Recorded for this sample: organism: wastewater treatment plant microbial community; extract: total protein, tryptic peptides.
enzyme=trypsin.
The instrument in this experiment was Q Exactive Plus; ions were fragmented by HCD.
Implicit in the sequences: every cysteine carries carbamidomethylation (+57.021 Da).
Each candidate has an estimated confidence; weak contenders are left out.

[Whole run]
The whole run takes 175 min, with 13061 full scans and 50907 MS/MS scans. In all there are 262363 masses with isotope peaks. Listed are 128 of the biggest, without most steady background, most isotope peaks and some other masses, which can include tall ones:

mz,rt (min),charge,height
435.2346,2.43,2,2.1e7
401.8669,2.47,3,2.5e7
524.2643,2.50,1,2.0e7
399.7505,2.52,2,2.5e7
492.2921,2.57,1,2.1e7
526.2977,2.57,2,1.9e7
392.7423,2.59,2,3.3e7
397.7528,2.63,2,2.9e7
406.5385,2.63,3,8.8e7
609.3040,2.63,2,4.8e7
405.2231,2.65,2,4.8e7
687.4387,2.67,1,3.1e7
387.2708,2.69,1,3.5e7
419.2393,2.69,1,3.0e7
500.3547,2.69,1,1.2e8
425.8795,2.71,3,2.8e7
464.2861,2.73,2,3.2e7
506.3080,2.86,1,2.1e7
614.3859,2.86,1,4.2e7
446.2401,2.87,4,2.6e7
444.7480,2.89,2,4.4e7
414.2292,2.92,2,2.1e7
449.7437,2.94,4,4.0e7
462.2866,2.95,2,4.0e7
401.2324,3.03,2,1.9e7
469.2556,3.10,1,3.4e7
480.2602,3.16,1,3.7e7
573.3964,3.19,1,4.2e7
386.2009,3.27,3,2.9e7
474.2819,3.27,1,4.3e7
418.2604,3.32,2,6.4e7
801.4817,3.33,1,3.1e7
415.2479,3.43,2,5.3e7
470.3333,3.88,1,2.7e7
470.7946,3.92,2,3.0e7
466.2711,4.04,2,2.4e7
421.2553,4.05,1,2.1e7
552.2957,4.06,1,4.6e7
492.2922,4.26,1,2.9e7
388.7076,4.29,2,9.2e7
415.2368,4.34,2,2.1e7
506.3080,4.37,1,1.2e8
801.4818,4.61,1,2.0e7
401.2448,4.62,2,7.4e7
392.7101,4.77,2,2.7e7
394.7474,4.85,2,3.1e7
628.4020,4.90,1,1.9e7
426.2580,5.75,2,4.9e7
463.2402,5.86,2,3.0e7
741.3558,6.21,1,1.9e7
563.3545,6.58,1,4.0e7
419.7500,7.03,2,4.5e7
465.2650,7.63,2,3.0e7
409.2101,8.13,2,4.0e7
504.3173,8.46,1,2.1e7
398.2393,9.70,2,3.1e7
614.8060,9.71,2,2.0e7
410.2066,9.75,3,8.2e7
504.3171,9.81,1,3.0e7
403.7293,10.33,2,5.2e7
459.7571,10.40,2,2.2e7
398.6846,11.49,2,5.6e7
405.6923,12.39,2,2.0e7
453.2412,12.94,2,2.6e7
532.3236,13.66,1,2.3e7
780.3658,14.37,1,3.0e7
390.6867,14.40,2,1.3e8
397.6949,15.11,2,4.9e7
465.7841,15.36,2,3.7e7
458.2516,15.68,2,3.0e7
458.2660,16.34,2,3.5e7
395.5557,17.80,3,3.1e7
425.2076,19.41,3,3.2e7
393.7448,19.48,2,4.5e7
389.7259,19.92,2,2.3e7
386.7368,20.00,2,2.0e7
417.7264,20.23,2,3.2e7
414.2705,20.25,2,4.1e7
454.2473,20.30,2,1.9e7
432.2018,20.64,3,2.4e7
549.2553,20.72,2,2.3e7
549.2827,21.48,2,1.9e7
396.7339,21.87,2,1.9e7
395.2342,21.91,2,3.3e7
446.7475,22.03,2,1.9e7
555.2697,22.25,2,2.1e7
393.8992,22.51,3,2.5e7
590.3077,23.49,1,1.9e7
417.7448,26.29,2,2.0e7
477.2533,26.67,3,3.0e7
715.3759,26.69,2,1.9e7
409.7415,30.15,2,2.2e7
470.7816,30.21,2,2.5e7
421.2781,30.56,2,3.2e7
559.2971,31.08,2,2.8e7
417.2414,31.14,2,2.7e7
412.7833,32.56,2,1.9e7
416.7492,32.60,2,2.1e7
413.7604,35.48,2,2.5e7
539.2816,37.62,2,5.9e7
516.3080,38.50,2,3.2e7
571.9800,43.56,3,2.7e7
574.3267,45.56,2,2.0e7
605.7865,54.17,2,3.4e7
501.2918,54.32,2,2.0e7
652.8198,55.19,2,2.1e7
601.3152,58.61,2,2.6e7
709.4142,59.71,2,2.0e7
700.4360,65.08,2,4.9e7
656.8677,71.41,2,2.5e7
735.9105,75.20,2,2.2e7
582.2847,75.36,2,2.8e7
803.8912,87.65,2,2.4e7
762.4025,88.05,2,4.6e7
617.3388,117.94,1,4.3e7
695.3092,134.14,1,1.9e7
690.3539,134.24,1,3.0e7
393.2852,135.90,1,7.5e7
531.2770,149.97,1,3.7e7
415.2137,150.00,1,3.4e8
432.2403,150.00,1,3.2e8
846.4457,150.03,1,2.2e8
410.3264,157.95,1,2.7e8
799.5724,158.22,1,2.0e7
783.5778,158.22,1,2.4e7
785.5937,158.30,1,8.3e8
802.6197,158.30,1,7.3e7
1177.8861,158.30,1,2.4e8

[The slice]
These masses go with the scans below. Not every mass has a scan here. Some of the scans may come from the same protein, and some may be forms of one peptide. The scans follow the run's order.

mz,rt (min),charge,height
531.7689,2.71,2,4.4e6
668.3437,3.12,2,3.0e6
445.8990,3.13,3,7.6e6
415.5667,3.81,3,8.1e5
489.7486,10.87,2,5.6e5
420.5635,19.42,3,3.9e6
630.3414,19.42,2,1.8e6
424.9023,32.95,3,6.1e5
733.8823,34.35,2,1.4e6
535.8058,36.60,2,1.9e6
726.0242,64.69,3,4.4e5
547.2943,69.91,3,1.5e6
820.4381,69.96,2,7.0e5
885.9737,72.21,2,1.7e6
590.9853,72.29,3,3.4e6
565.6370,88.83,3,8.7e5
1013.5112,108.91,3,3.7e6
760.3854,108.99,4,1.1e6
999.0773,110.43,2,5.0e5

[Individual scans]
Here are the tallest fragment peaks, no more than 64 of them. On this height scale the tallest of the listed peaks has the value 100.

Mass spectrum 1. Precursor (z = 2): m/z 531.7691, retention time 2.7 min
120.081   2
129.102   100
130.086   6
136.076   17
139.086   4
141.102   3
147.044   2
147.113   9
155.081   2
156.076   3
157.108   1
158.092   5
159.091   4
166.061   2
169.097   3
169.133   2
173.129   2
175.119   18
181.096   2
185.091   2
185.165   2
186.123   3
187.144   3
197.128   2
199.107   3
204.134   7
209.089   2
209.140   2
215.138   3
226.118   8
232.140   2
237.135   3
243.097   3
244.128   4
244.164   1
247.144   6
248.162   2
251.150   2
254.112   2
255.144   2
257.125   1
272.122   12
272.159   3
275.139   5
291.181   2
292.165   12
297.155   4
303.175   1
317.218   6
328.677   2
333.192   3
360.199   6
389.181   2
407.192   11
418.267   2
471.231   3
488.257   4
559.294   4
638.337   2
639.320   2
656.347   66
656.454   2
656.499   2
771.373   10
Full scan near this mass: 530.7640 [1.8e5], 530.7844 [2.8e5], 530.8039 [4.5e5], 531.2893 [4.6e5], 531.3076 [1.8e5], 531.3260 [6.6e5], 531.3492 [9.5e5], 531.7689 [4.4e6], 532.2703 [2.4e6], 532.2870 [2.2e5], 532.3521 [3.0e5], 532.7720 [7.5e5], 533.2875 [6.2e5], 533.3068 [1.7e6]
Explained peaks:
imm Y 136.076
internal PA-CO 141.102
y1-H2O 157.108
y1-NH3 158.092
internal PA 169.097
y1 175.119
y2 232.140
internal KD 244.128
internal AQG 257.125
b2-NH3 275.139
b2 292.165
internal PAQ 297.155
y3 303.175
y7²⁺ 328.677
y4 360.199
b3-H2O 389.181
b3 407.192
y5-NH3 471.231
y5 488.257
y6 559.294
y7-NH3 639.320
y7 656.347
y8 771.373
Best candidate: YKDPAQGAGR
Match confidence: very strong

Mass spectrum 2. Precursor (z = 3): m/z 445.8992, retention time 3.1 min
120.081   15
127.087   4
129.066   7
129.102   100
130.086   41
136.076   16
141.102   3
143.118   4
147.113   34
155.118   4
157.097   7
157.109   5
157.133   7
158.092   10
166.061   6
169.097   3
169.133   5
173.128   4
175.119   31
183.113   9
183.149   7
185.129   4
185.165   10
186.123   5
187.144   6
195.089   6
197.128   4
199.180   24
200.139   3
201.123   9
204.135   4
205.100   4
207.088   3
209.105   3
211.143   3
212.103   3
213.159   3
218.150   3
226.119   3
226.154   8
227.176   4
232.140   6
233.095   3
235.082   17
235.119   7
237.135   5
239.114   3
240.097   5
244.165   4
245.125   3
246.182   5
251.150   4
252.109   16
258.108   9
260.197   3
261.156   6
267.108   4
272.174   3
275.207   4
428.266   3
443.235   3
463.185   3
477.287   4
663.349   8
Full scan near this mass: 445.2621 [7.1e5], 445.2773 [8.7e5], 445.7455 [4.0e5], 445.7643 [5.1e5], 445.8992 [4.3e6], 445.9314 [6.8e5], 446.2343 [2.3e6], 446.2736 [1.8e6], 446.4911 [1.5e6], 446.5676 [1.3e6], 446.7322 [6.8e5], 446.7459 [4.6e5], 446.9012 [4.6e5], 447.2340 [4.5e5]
Explained peaks:
y1-H2O 129.102
y1-NH3 130.086
y1 147.113
b2-NH3 235.082
y4²⁺ 244.165
y2 246.182
b2 252.109
Best candidate: NHTMVHEQLVK
Match confidence: strong

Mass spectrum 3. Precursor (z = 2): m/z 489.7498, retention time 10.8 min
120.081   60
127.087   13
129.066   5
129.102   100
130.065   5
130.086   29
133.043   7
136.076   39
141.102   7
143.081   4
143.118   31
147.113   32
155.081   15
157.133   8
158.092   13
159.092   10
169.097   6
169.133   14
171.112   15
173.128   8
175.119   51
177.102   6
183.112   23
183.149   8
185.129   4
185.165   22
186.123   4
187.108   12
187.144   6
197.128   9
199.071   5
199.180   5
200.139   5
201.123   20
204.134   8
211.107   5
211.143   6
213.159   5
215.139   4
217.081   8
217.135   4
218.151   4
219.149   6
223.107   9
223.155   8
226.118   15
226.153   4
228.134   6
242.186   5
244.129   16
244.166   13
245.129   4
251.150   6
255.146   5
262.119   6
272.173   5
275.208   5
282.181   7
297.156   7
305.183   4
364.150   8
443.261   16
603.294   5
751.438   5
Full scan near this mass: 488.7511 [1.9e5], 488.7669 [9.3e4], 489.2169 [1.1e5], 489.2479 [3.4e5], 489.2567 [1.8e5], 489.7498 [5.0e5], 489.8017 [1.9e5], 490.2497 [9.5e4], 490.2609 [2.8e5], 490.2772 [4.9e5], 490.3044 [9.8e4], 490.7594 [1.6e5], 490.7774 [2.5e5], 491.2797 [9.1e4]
Explained peaks:
imm F 120.081
y1-H2O 129.102
y1-NH3 130.086
imm C(cam) 133.043
a2 143.118
y1 147.113
b2 171.112
a3 200.139
y2-NH3 201.123
y2 218.151
b3 228.134
internal PQA 297.156
y4 443.261
y5 603.294
Best candidate: VAGFCPQAK selected as M+1
Match confidence: very strong

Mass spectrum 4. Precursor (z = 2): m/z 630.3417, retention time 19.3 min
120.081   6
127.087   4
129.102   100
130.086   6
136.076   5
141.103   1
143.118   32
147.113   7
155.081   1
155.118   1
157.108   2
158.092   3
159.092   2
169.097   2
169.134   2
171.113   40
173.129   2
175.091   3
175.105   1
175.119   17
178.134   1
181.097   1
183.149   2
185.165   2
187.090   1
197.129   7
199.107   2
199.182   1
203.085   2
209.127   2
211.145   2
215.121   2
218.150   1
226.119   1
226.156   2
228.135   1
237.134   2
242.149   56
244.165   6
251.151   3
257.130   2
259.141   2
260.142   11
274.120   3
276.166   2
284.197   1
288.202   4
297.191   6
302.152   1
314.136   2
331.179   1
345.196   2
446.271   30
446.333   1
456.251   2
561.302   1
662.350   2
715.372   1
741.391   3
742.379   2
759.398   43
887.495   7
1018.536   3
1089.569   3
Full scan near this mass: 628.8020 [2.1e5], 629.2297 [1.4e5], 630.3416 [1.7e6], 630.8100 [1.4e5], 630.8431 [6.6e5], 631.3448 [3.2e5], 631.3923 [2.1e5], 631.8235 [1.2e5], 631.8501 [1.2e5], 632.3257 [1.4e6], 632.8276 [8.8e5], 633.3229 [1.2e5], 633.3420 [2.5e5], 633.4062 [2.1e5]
Explained peaks:
a2 143.118
y1-H2O 157.108
y1-NH3 158.092
b2 171.113
internal AM-CO 175.091
y1 175.119
internal PT-H2O 181.097
internal PT 199.107
internal AM 203.085
internal KP 226.156
b3 242.149
y2-NH3 259.141
internal MK 260.142
y2 276.166
internal VAM 302.152
internal PTD 314.136
internal AMK 331.179
y4 446.271
y5 561.302
y6 662.350
y7-H2O 741.391
y7-NH3 742.379
y7 759.398
y8 887.495
y9 1018.536
y10 1089.569
Best candidate: AVAMKPTDGLTR
Match confidence: very strong

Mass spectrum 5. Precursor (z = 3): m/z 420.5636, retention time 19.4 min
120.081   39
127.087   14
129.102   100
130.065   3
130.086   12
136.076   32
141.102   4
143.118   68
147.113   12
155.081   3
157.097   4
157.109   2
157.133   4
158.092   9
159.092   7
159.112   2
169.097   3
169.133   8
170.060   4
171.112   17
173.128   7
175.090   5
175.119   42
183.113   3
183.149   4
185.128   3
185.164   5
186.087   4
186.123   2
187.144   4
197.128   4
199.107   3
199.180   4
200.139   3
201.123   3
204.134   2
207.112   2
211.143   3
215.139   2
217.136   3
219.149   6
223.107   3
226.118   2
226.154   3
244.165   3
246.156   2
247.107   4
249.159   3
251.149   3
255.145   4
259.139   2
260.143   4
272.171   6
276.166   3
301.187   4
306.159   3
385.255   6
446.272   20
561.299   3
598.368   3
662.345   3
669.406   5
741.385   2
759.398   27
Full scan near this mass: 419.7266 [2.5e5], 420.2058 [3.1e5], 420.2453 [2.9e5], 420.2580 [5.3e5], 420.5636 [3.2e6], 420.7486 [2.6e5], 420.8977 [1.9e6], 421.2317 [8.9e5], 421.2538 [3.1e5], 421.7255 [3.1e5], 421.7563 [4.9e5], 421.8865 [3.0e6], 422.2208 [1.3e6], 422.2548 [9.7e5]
The same neutral mass as scan 4, in a different charge state and at about the same time. The peaks in common include that scan's b2, y1, y2, y4, y5, y6 and y7.
Explained peaks:
a2 143.118
y1-H2O 157.109
y1-NH3 158.092
b2 171.112
y1 175.119
y3-H2O²⁺ 186.123
b5²⁺ 251.149
y2-NH3 259.139
y2 276.166
y4 446.272
y5 561.299
y6 662.345
y7-H2O 741.385
y7 759.398
Best candidate: AVAMKPTDGLTR
Match confidence: very strong

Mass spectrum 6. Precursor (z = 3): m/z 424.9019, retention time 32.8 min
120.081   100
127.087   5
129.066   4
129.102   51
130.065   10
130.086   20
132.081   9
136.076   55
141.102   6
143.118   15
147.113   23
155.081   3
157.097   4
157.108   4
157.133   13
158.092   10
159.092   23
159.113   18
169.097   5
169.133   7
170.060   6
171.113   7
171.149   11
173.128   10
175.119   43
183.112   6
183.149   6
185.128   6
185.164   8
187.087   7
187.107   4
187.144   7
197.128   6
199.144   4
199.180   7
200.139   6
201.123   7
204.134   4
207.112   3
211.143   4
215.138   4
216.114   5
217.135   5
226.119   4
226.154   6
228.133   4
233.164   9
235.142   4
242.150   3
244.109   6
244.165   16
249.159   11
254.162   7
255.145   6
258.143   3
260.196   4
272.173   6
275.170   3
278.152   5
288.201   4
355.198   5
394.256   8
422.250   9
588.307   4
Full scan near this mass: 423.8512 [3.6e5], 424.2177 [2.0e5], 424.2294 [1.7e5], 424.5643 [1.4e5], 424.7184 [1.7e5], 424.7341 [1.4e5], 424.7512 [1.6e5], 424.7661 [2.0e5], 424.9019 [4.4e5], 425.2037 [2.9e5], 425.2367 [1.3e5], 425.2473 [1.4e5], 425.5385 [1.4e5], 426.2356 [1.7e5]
Explained peaks:
imm F 120.081
y1-H2O 129.102
y1-NH3 130.086
y1 147.113
y3²⁺ 187.107
y2-H2O 226.154
y2 244.165
b2 254.162
y3-H2O 355.198
a4 394.256
b4 422.250
Best candidate: RPPAFDTLEPK selected as M+2
Match confidence: very strong

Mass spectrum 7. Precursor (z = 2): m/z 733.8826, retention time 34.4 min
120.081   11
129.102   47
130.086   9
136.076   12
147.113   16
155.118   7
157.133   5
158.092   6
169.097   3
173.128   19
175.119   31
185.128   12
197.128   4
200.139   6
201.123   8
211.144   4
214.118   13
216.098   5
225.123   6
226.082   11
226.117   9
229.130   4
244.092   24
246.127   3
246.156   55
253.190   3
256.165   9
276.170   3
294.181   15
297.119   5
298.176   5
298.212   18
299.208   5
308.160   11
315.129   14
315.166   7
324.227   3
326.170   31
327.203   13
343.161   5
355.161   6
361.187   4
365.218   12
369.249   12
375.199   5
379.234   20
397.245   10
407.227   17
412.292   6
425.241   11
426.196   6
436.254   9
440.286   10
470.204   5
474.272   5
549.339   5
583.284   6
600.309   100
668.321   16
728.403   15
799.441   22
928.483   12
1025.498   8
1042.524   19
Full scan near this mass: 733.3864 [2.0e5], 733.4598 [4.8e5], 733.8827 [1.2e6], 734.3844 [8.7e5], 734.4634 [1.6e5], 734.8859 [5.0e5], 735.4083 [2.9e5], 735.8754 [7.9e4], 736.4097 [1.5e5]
Explained peaks:
y1-NH3 158.092
internal TV-CO 173.128
y1 175.119
a2 197.128
internal AK 200.139
internal TV 201.123
internal VN 214.118
internal NE-CO 216.098
b2 225.123
internal NE-H2O 226.082
internal PQ 226.117
y2-NH3 229.130
internal NE 244.092
y2 246.156
internal NEA-H2O 297.119
a3 298.176
b3-H2O 308.160
internal NEA 315.129
internal TVN 315.166
b3 326.170
internal VNE 343.161
internal PQE 355.161
y3 375.199
a4 397.245
b4-H2O 407.227
b4 425.241
internal PQEA 426.196
y5-NH3 583.284
y5 600.309
b6 668.321
y6 728.403
y7 799.441
y8 928.483
y9-NH3 1025.498
y9 1042.524
Best candidate: (pyro)-QLTVNEAKPQEAR
Match confidence: very strong

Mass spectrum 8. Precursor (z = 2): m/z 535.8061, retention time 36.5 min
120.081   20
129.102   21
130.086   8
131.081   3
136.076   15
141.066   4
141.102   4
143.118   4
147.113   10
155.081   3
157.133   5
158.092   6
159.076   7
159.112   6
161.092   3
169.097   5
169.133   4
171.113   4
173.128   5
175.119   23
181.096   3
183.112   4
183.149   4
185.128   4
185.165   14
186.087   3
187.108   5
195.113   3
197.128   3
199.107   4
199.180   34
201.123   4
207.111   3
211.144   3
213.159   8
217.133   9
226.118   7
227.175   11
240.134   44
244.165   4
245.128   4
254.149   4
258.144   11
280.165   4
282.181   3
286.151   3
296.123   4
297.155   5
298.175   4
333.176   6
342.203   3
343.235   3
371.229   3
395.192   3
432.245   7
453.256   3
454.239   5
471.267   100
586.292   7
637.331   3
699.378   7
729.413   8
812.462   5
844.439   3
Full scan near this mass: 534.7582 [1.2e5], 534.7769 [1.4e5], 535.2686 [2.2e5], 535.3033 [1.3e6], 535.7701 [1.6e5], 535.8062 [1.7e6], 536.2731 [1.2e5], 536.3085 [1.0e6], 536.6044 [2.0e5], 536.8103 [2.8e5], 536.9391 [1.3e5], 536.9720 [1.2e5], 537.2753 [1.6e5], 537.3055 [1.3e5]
Explained peaks:
a2 131.081
b2-H2O 141.066
internal PA-CO 141.102
y1-NH3 158.092
b2 159.076
internal SV-CO 159.112
internal PA 169.097
y1 175.119
internal VL-CO 185.165
internal SV 187.108
internal LL-CO 199.180
internal VL 213.159
internal PAG 226.118
internal LL 227.175
b3-H2O 240.134
b3 258.144
y3-NH3 286.151
internal PAGA 297.155
internal LLD 342.203
a4 343.235
b4 371.229
y5-NH3 454.239
y5 471.267
y6 586.292
y7 699.378
y8 812.462
Best candidate: ASVLLDPAGAR selected as M+1
Match confidence: very strong

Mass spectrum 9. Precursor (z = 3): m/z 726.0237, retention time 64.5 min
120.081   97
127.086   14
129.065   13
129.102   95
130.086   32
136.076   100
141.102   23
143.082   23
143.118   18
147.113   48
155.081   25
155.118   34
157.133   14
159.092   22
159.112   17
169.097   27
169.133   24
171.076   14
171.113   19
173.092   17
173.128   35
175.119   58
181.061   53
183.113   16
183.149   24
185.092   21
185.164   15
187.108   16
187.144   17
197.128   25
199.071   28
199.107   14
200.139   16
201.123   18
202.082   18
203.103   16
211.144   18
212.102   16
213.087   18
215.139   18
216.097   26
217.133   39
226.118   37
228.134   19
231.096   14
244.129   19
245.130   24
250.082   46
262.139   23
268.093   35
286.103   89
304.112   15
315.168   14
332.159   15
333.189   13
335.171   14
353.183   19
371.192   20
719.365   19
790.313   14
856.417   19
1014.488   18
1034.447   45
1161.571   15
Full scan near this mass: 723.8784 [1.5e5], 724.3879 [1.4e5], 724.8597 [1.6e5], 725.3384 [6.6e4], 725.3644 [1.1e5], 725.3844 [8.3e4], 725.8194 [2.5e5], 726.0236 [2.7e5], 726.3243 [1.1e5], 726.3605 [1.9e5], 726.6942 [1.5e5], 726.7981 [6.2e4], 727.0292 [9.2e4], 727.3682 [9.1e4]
Explained peaks:
imm F 120.081
b2 143.082
y1 175.119
b3-H2O 226.118
b3 244.129
y3 333.189
y7 719.365
y8 856.417
y10 1014.488
y11 1161.571
Best candidate: AATESQLSNLFSAHGTVESAR
Match confidence: strong

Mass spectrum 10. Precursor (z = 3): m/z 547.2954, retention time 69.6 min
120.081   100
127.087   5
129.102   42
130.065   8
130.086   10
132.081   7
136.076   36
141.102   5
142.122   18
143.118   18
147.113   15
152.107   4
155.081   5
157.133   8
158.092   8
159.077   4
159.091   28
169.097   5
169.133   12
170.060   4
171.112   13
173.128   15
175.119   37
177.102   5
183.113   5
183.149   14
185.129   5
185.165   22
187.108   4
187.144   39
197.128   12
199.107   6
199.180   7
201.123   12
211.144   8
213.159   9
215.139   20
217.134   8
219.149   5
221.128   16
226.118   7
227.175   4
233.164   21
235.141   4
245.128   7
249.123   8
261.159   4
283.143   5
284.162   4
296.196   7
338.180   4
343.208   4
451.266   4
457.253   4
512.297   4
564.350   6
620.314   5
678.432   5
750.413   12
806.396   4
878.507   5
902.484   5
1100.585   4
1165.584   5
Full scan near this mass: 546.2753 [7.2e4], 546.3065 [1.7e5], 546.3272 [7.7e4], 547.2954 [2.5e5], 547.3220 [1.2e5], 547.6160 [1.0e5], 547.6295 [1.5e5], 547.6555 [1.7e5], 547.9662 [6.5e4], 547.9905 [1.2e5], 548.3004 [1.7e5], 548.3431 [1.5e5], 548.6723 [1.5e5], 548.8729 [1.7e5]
Explained peaks:
imm F 120.081
imm Y 136.076
y1-NH3 158.092
y1 175.119
a2 187.144
b2-H2O 197.128
b2 215.139
y2 338.180
y3 451.266
y4 564.350
y6 750.413
y7 878.507
y10 1165.584
Best candidate: ITFIDGDKGELLYR
Match confidence: very strong

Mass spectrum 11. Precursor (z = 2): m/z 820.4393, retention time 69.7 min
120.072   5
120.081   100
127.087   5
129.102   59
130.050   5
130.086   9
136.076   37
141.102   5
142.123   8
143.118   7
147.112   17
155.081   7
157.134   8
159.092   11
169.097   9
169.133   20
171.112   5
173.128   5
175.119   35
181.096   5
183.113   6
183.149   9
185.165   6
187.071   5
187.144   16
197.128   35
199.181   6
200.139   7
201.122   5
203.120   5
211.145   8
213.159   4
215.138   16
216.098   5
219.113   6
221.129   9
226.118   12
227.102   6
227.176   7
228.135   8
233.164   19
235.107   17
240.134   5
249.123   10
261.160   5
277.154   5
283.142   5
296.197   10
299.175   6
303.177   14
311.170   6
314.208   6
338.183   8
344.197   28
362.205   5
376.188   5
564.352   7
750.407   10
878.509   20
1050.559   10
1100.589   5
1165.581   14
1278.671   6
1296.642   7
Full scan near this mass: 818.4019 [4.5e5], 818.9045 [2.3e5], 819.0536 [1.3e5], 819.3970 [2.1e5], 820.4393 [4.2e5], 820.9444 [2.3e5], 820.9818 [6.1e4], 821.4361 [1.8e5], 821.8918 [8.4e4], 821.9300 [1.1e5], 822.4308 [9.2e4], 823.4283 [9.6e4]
Same neutral mass as scan 10, in a different charge state and at about the same time. Shared peaks include scan 10's b2, y1, y2, y4, y6, y7 and y10.
Explained peaks:
imm F 120.081
imm Y 136.076
y1 175.119
internal GE 187.071
a2 187.144
b2-H2O 197.128
internal LL-CO 199.181
b2 215.138
internal TF-CO 221.129
internal LL 227.176
internal FI-CO 233.164
internal TF 249.123
internal FI 261.160
internal LY 277.154
y2 338.183
b3-H2O 344.197
b3 362.205
internal FID 376.188
y4 564.352
y6 750.407
y7 878.509
y9 1050.559
y10 1165.581
y11 1278.671
Best candidate: ITFIDGDKGELLYR
Match confidence: very strong

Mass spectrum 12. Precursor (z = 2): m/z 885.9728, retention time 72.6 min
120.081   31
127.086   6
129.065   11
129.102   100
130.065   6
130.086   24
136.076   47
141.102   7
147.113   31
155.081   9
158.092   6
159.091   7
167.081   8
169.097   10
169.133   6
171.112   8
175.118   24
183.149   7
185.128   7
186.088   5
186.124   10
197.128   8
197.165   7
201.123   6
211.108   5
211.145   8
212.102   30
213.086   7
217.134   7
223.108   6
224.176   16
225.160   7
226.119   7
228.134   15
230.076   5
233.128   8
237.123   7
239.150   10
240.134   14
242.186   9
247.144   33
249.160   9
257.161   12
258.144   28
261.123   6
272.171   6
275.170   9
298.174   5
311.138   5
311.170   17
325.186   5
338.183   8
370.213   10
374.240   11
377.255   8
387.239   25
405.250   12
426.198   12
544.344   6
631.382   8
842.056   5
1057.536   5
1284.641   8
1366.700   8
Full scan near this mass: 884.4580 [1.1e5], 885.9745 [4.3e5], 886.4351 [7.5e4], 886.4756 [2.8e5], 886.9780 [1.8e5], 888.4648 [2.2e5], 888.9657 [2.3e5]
Explained peaks:
imm F 120.081
y1-H2O 129.102
y1-NH3 130.086
imm Y 136.076
y1 147.113
b2-H2O 224.176
b2-NH3 225.160
b2 242.186
y2-H2O 257.161
y2-NH3 258.144
y2 275.170
internal PNV 311.170
y3 374.240
a3 377.255
b3-H2O 387.239
b3 405.250
internal PNVD 426.198
y5 544.344
y6 631.382
y12 1366.700
Best candidate: KLYPNVDFYSGIVQK
Match confidence: very strong

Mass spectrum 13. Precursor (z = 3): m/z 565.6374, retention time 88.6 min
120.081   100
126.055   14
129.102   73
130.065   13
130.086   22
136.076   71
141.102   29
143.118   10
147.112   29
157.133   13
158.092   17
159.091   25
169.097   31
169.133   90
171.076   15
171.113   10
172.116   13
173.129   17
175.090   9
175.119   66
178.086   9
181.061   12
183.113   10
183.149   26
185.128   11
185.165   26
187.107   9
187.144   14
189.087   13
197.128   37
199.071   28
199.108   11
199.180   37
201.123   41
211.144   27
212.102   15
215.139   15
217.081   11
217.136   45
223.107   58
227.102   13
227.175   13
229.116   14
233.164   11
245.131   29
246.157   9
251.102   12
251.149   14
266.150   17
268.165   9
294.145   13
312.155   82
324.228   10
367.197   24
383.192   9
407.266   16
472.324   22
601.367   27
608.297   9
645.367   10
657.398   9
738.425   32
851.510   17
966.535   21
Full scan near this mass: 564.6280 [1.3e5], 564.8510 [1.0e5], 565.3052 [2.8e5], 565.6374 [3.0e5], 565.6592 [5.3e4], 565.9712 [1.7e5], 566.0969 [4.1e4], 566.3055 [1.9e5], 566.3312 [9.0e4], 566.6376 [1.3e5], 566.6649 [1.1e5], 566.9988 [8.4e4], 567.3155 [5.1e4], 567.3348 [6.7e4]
Explained peaks:
y1-NH3 158.092
y1 175.119
a2 189.087
b2-H2O 199.071
b2 217.081
y2 246.157
internal APV 268.165
b3-H2O 312.155
internal APVD 383.192
y4 472.324
y5 601.367
y6 738.425
y7 851.510
y8 966.535
Best candidate: ESLMAPVDIHELIAR selected as M+1
Match confidence: very strong

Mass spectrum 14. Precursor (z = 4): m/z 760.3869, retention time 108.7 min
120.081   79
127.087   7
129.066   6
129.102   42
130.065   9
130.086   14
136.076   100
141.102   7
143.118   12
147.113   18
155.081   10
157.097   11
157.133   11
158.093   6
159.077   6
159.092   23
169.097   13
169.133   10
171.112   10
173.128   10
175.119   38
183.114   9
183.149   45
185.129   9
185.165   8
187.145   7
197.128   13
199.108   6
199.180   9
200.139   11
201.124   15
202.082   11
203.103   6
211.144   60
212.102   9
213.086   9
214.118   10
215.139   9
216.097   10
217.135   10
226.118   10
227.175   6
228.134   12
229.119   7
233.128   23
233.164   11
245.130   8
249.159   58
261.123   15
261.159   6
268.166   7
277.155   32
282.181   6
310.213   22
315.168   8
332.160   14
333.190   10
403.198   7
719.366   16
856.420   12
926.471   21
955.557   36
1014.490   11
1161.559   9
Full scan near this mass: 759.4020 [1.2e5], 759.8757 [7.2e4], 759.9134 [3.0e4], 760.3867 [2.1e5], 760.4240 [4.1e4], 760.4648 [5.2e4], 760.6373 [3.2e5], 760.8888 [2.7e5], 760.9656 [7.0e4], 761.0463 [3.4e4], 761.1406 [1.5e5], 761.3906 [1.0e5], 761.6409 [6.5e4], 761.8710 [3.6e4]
Against scan 9, the neutral mass is about 862.47 Da heavier. Recurring here: that scan's y1, y3, y7, y8, y10 and y11.
Explained peaks:
imm F 120.081
imm Y 136.076
y1-NH3 158.093
y1 175.119
internal VGG 214.118
internal GGL 228.134
a2 249.159
internal GLP 268.166
b2 277.155
internal LSN 315.168
internal PYA 332.160
y3 333.190
internal PYAA 403.198
y7 719.366
y8 856.420
y10 1014.490
y11 1161.559
Best candidate: LYVGGLPYAATESQLSNLFSAHGTVESAR
Match confidence: strong

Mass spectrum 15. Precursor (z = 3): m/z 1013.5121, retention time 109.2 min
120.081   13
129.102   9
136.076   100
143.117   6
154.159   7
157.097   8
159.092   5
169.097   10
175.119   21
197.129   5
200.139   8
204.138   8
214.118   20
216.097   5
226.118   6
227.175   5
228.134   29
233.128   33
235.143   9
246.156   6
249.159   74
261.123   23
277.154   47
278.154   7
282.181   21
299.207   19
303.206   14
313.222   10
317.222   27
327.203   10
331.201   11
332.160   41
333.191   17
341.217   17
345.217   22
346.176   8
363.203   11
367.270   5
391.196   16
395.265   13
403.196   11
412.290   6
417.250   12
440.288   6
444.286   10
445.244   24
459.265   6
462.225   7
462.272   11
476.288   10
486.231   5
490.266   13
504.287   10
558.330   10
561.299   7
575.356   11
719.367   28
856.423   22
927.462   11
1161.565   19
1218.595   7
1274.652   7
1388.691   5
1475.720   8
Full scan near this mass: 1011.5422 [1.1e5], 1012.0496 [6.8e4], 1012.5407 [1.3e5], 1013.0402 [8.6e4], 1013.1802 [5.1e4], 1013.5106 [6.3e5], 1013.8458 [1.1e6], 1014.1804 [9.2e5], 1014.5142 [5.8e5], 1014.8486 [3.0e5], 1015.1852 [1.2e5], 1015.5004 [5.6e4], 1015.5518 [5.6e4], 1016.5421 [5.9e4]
Same neutral mass as scan 14, at another charge. The peaks in common include that scan's b2, y1, y3, y7, y8 and y11.
Explained peaks:
imm F 120.081
internal VG-CO 129.102
imm Y 136.076
internal VG 157.097
y1 175.119
internal NL-CO 200.139
internal VGG 214.118
internal SQ 216.097
internal NL 228.134
internal PY-CO 233.128
y2 246.156
a2 249.159
internal PY 261.123
b2 277.154
internal VGGL 327.203
internal PYA 332.160
y3 333.191
internal PYAA 403.196
internal LPYA 445.244
y4 462.225
a5 462.272
b5 490.266
y5 561.299
y7 719.367
y8 856.423
y9 927.462
y11 1161.565
y23²⁺ 1218.595
y12 1274.652
y13 1388.691
y14 1475.720
Best candidate: LYVGGLPYAATESQLSNLFSAHGTVESAR
Match confidence: very strong

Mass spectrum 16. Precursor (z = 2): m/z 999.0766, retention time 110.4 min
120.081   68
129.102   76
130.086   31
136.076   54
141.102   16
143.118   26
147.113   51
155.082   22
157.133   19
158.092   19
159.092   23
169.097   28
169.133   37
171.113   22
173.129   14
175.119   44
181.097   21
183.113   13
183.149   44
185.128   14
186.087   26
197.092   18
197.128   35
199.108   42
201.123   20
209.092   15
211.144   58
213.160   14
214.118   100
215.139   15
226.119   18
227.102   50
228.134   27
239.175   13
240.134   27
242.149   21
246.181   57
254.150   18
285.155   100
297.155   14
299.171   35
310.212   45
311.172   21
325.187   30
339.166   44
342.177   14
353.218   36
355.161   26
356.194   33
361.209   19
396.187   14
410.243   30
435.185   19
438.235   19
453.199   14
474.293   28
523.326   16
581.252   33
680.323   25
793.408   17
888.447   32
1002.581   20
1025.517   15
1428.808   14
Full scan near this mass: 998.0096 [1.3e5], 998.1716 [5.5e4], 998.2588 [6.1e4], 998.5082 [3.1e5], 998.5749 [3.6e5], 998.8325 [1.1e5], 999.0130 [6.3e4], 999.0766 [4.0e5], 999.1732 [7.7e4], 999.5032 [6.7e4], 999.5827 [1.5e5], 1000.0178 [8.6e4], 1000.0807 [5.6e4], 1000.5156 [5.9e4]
Explained peaks:
y1-H2O 129.102
y1-NH3 130.086
y1 147.113
b2-NH3 197.092
b2 214.118
internal GIG 228.134
internal ALG 242.149
y2 246.181
b3 285.155
internal NAL 299.171
internal NALG 356.194
y3 361.209
b5-NH3 438.235
y4 474.293
y10 1002.581
y15 1428.808
Best candidate: VNALGIGAQGLGGLTTVLDVK selected as M+1
Match confidence: strong

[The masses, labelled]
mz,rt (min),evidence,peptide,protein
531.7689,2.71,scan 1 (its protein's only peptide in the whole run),YKDPAQGAGR,Hydroxylamine oxidoreductase (A0A1I4X7U1) (rests on one peptide)
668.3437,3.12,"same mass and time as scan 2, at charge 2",NHTMVHEQLVK,gltA
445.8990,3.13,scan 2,NHTMVHEQLVK,gltA
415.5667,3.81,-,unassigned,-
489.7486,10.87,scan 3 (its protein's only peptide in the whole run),VAGFCPQAK selected as M+1,ilvB (rests on one peptide)
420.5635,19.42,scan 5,AVAMKPTDGLTR,atpD
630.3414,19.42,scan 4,AVAMKPTDGLTR,atpD
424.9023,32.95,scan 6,RPPAFDTLEPK selected as M+2,atpD
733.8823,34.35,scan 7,(pyro)-QLTVNEAKPQEAR,rbpA
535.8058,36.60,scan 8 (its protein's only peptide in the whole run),ASVLLDPAGAR selected as M+1,Fumarate hydratase class I (A0A6A7RPX5) (rests on one peptide)
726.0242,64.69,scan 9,AATESQLSNLFSAHGTVESAR,rbpA
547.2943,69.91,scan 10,ITFIDGDKGELLYR,gltA
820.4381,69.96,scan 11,ITFIDGDKGELLYR,gltA
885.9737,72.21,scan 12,KLYPNVDFYSGIVQK,gltA
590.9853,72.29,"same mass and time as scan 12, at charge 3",KLYPNVDFYSGIVQK,gltA
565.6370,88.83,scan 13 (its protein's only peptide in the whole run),ESLMAPVDIHELIAR selected as M+1,Fumarate hydratase class I (A0A6A7RPX5) (rests on one peptide)
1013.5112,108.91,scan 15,LYVGGLPYAATESQLSNLFSAHGTVESAR,rbpA
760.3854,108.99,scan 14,LYVGGLPYAATESQLSNLFSAHGTVESAR,rbpA
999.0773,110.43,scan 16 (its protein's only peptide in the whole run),VNALGIGAQGLGGLTTVLDVK selected as M+1,Fumarate hydratase class I (A0A6A7RPX5) (rests on one peptide)

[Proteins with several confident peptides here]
- Scans 2, 10, 11 and 12: 3 peptides of Citrate synthase (gltA, A0A6A7RYD4, Candidatus Accumulibacter). These scans cover residues 59-72, 112-122 and 360-374 of its 431 residues.
- Scans 4, 5 and 6: 2 peptides of ATP synthase subunit beta (atpD, R4YVN3, Candidatus Neomicrothrix). These scans cover residues 74-85 and 132-142 of its 491 residues.
- Scans 7, 9, 14 and 15: 3 peptides of RNA-binding protein (rbpA, B3U4S4, Nitrospira defluvii). These scans cover residues 5-33 and 73-85 of its 107 residues.
- Scans 8, 13 and 16: 3 peptides of Fumarate hydratase class I (CRU78_03275, A0A6A7RPX5, Candidatus Accumulibacter). These scans cover residues 111-121, 206-220 and 237-257 of its 506 residues.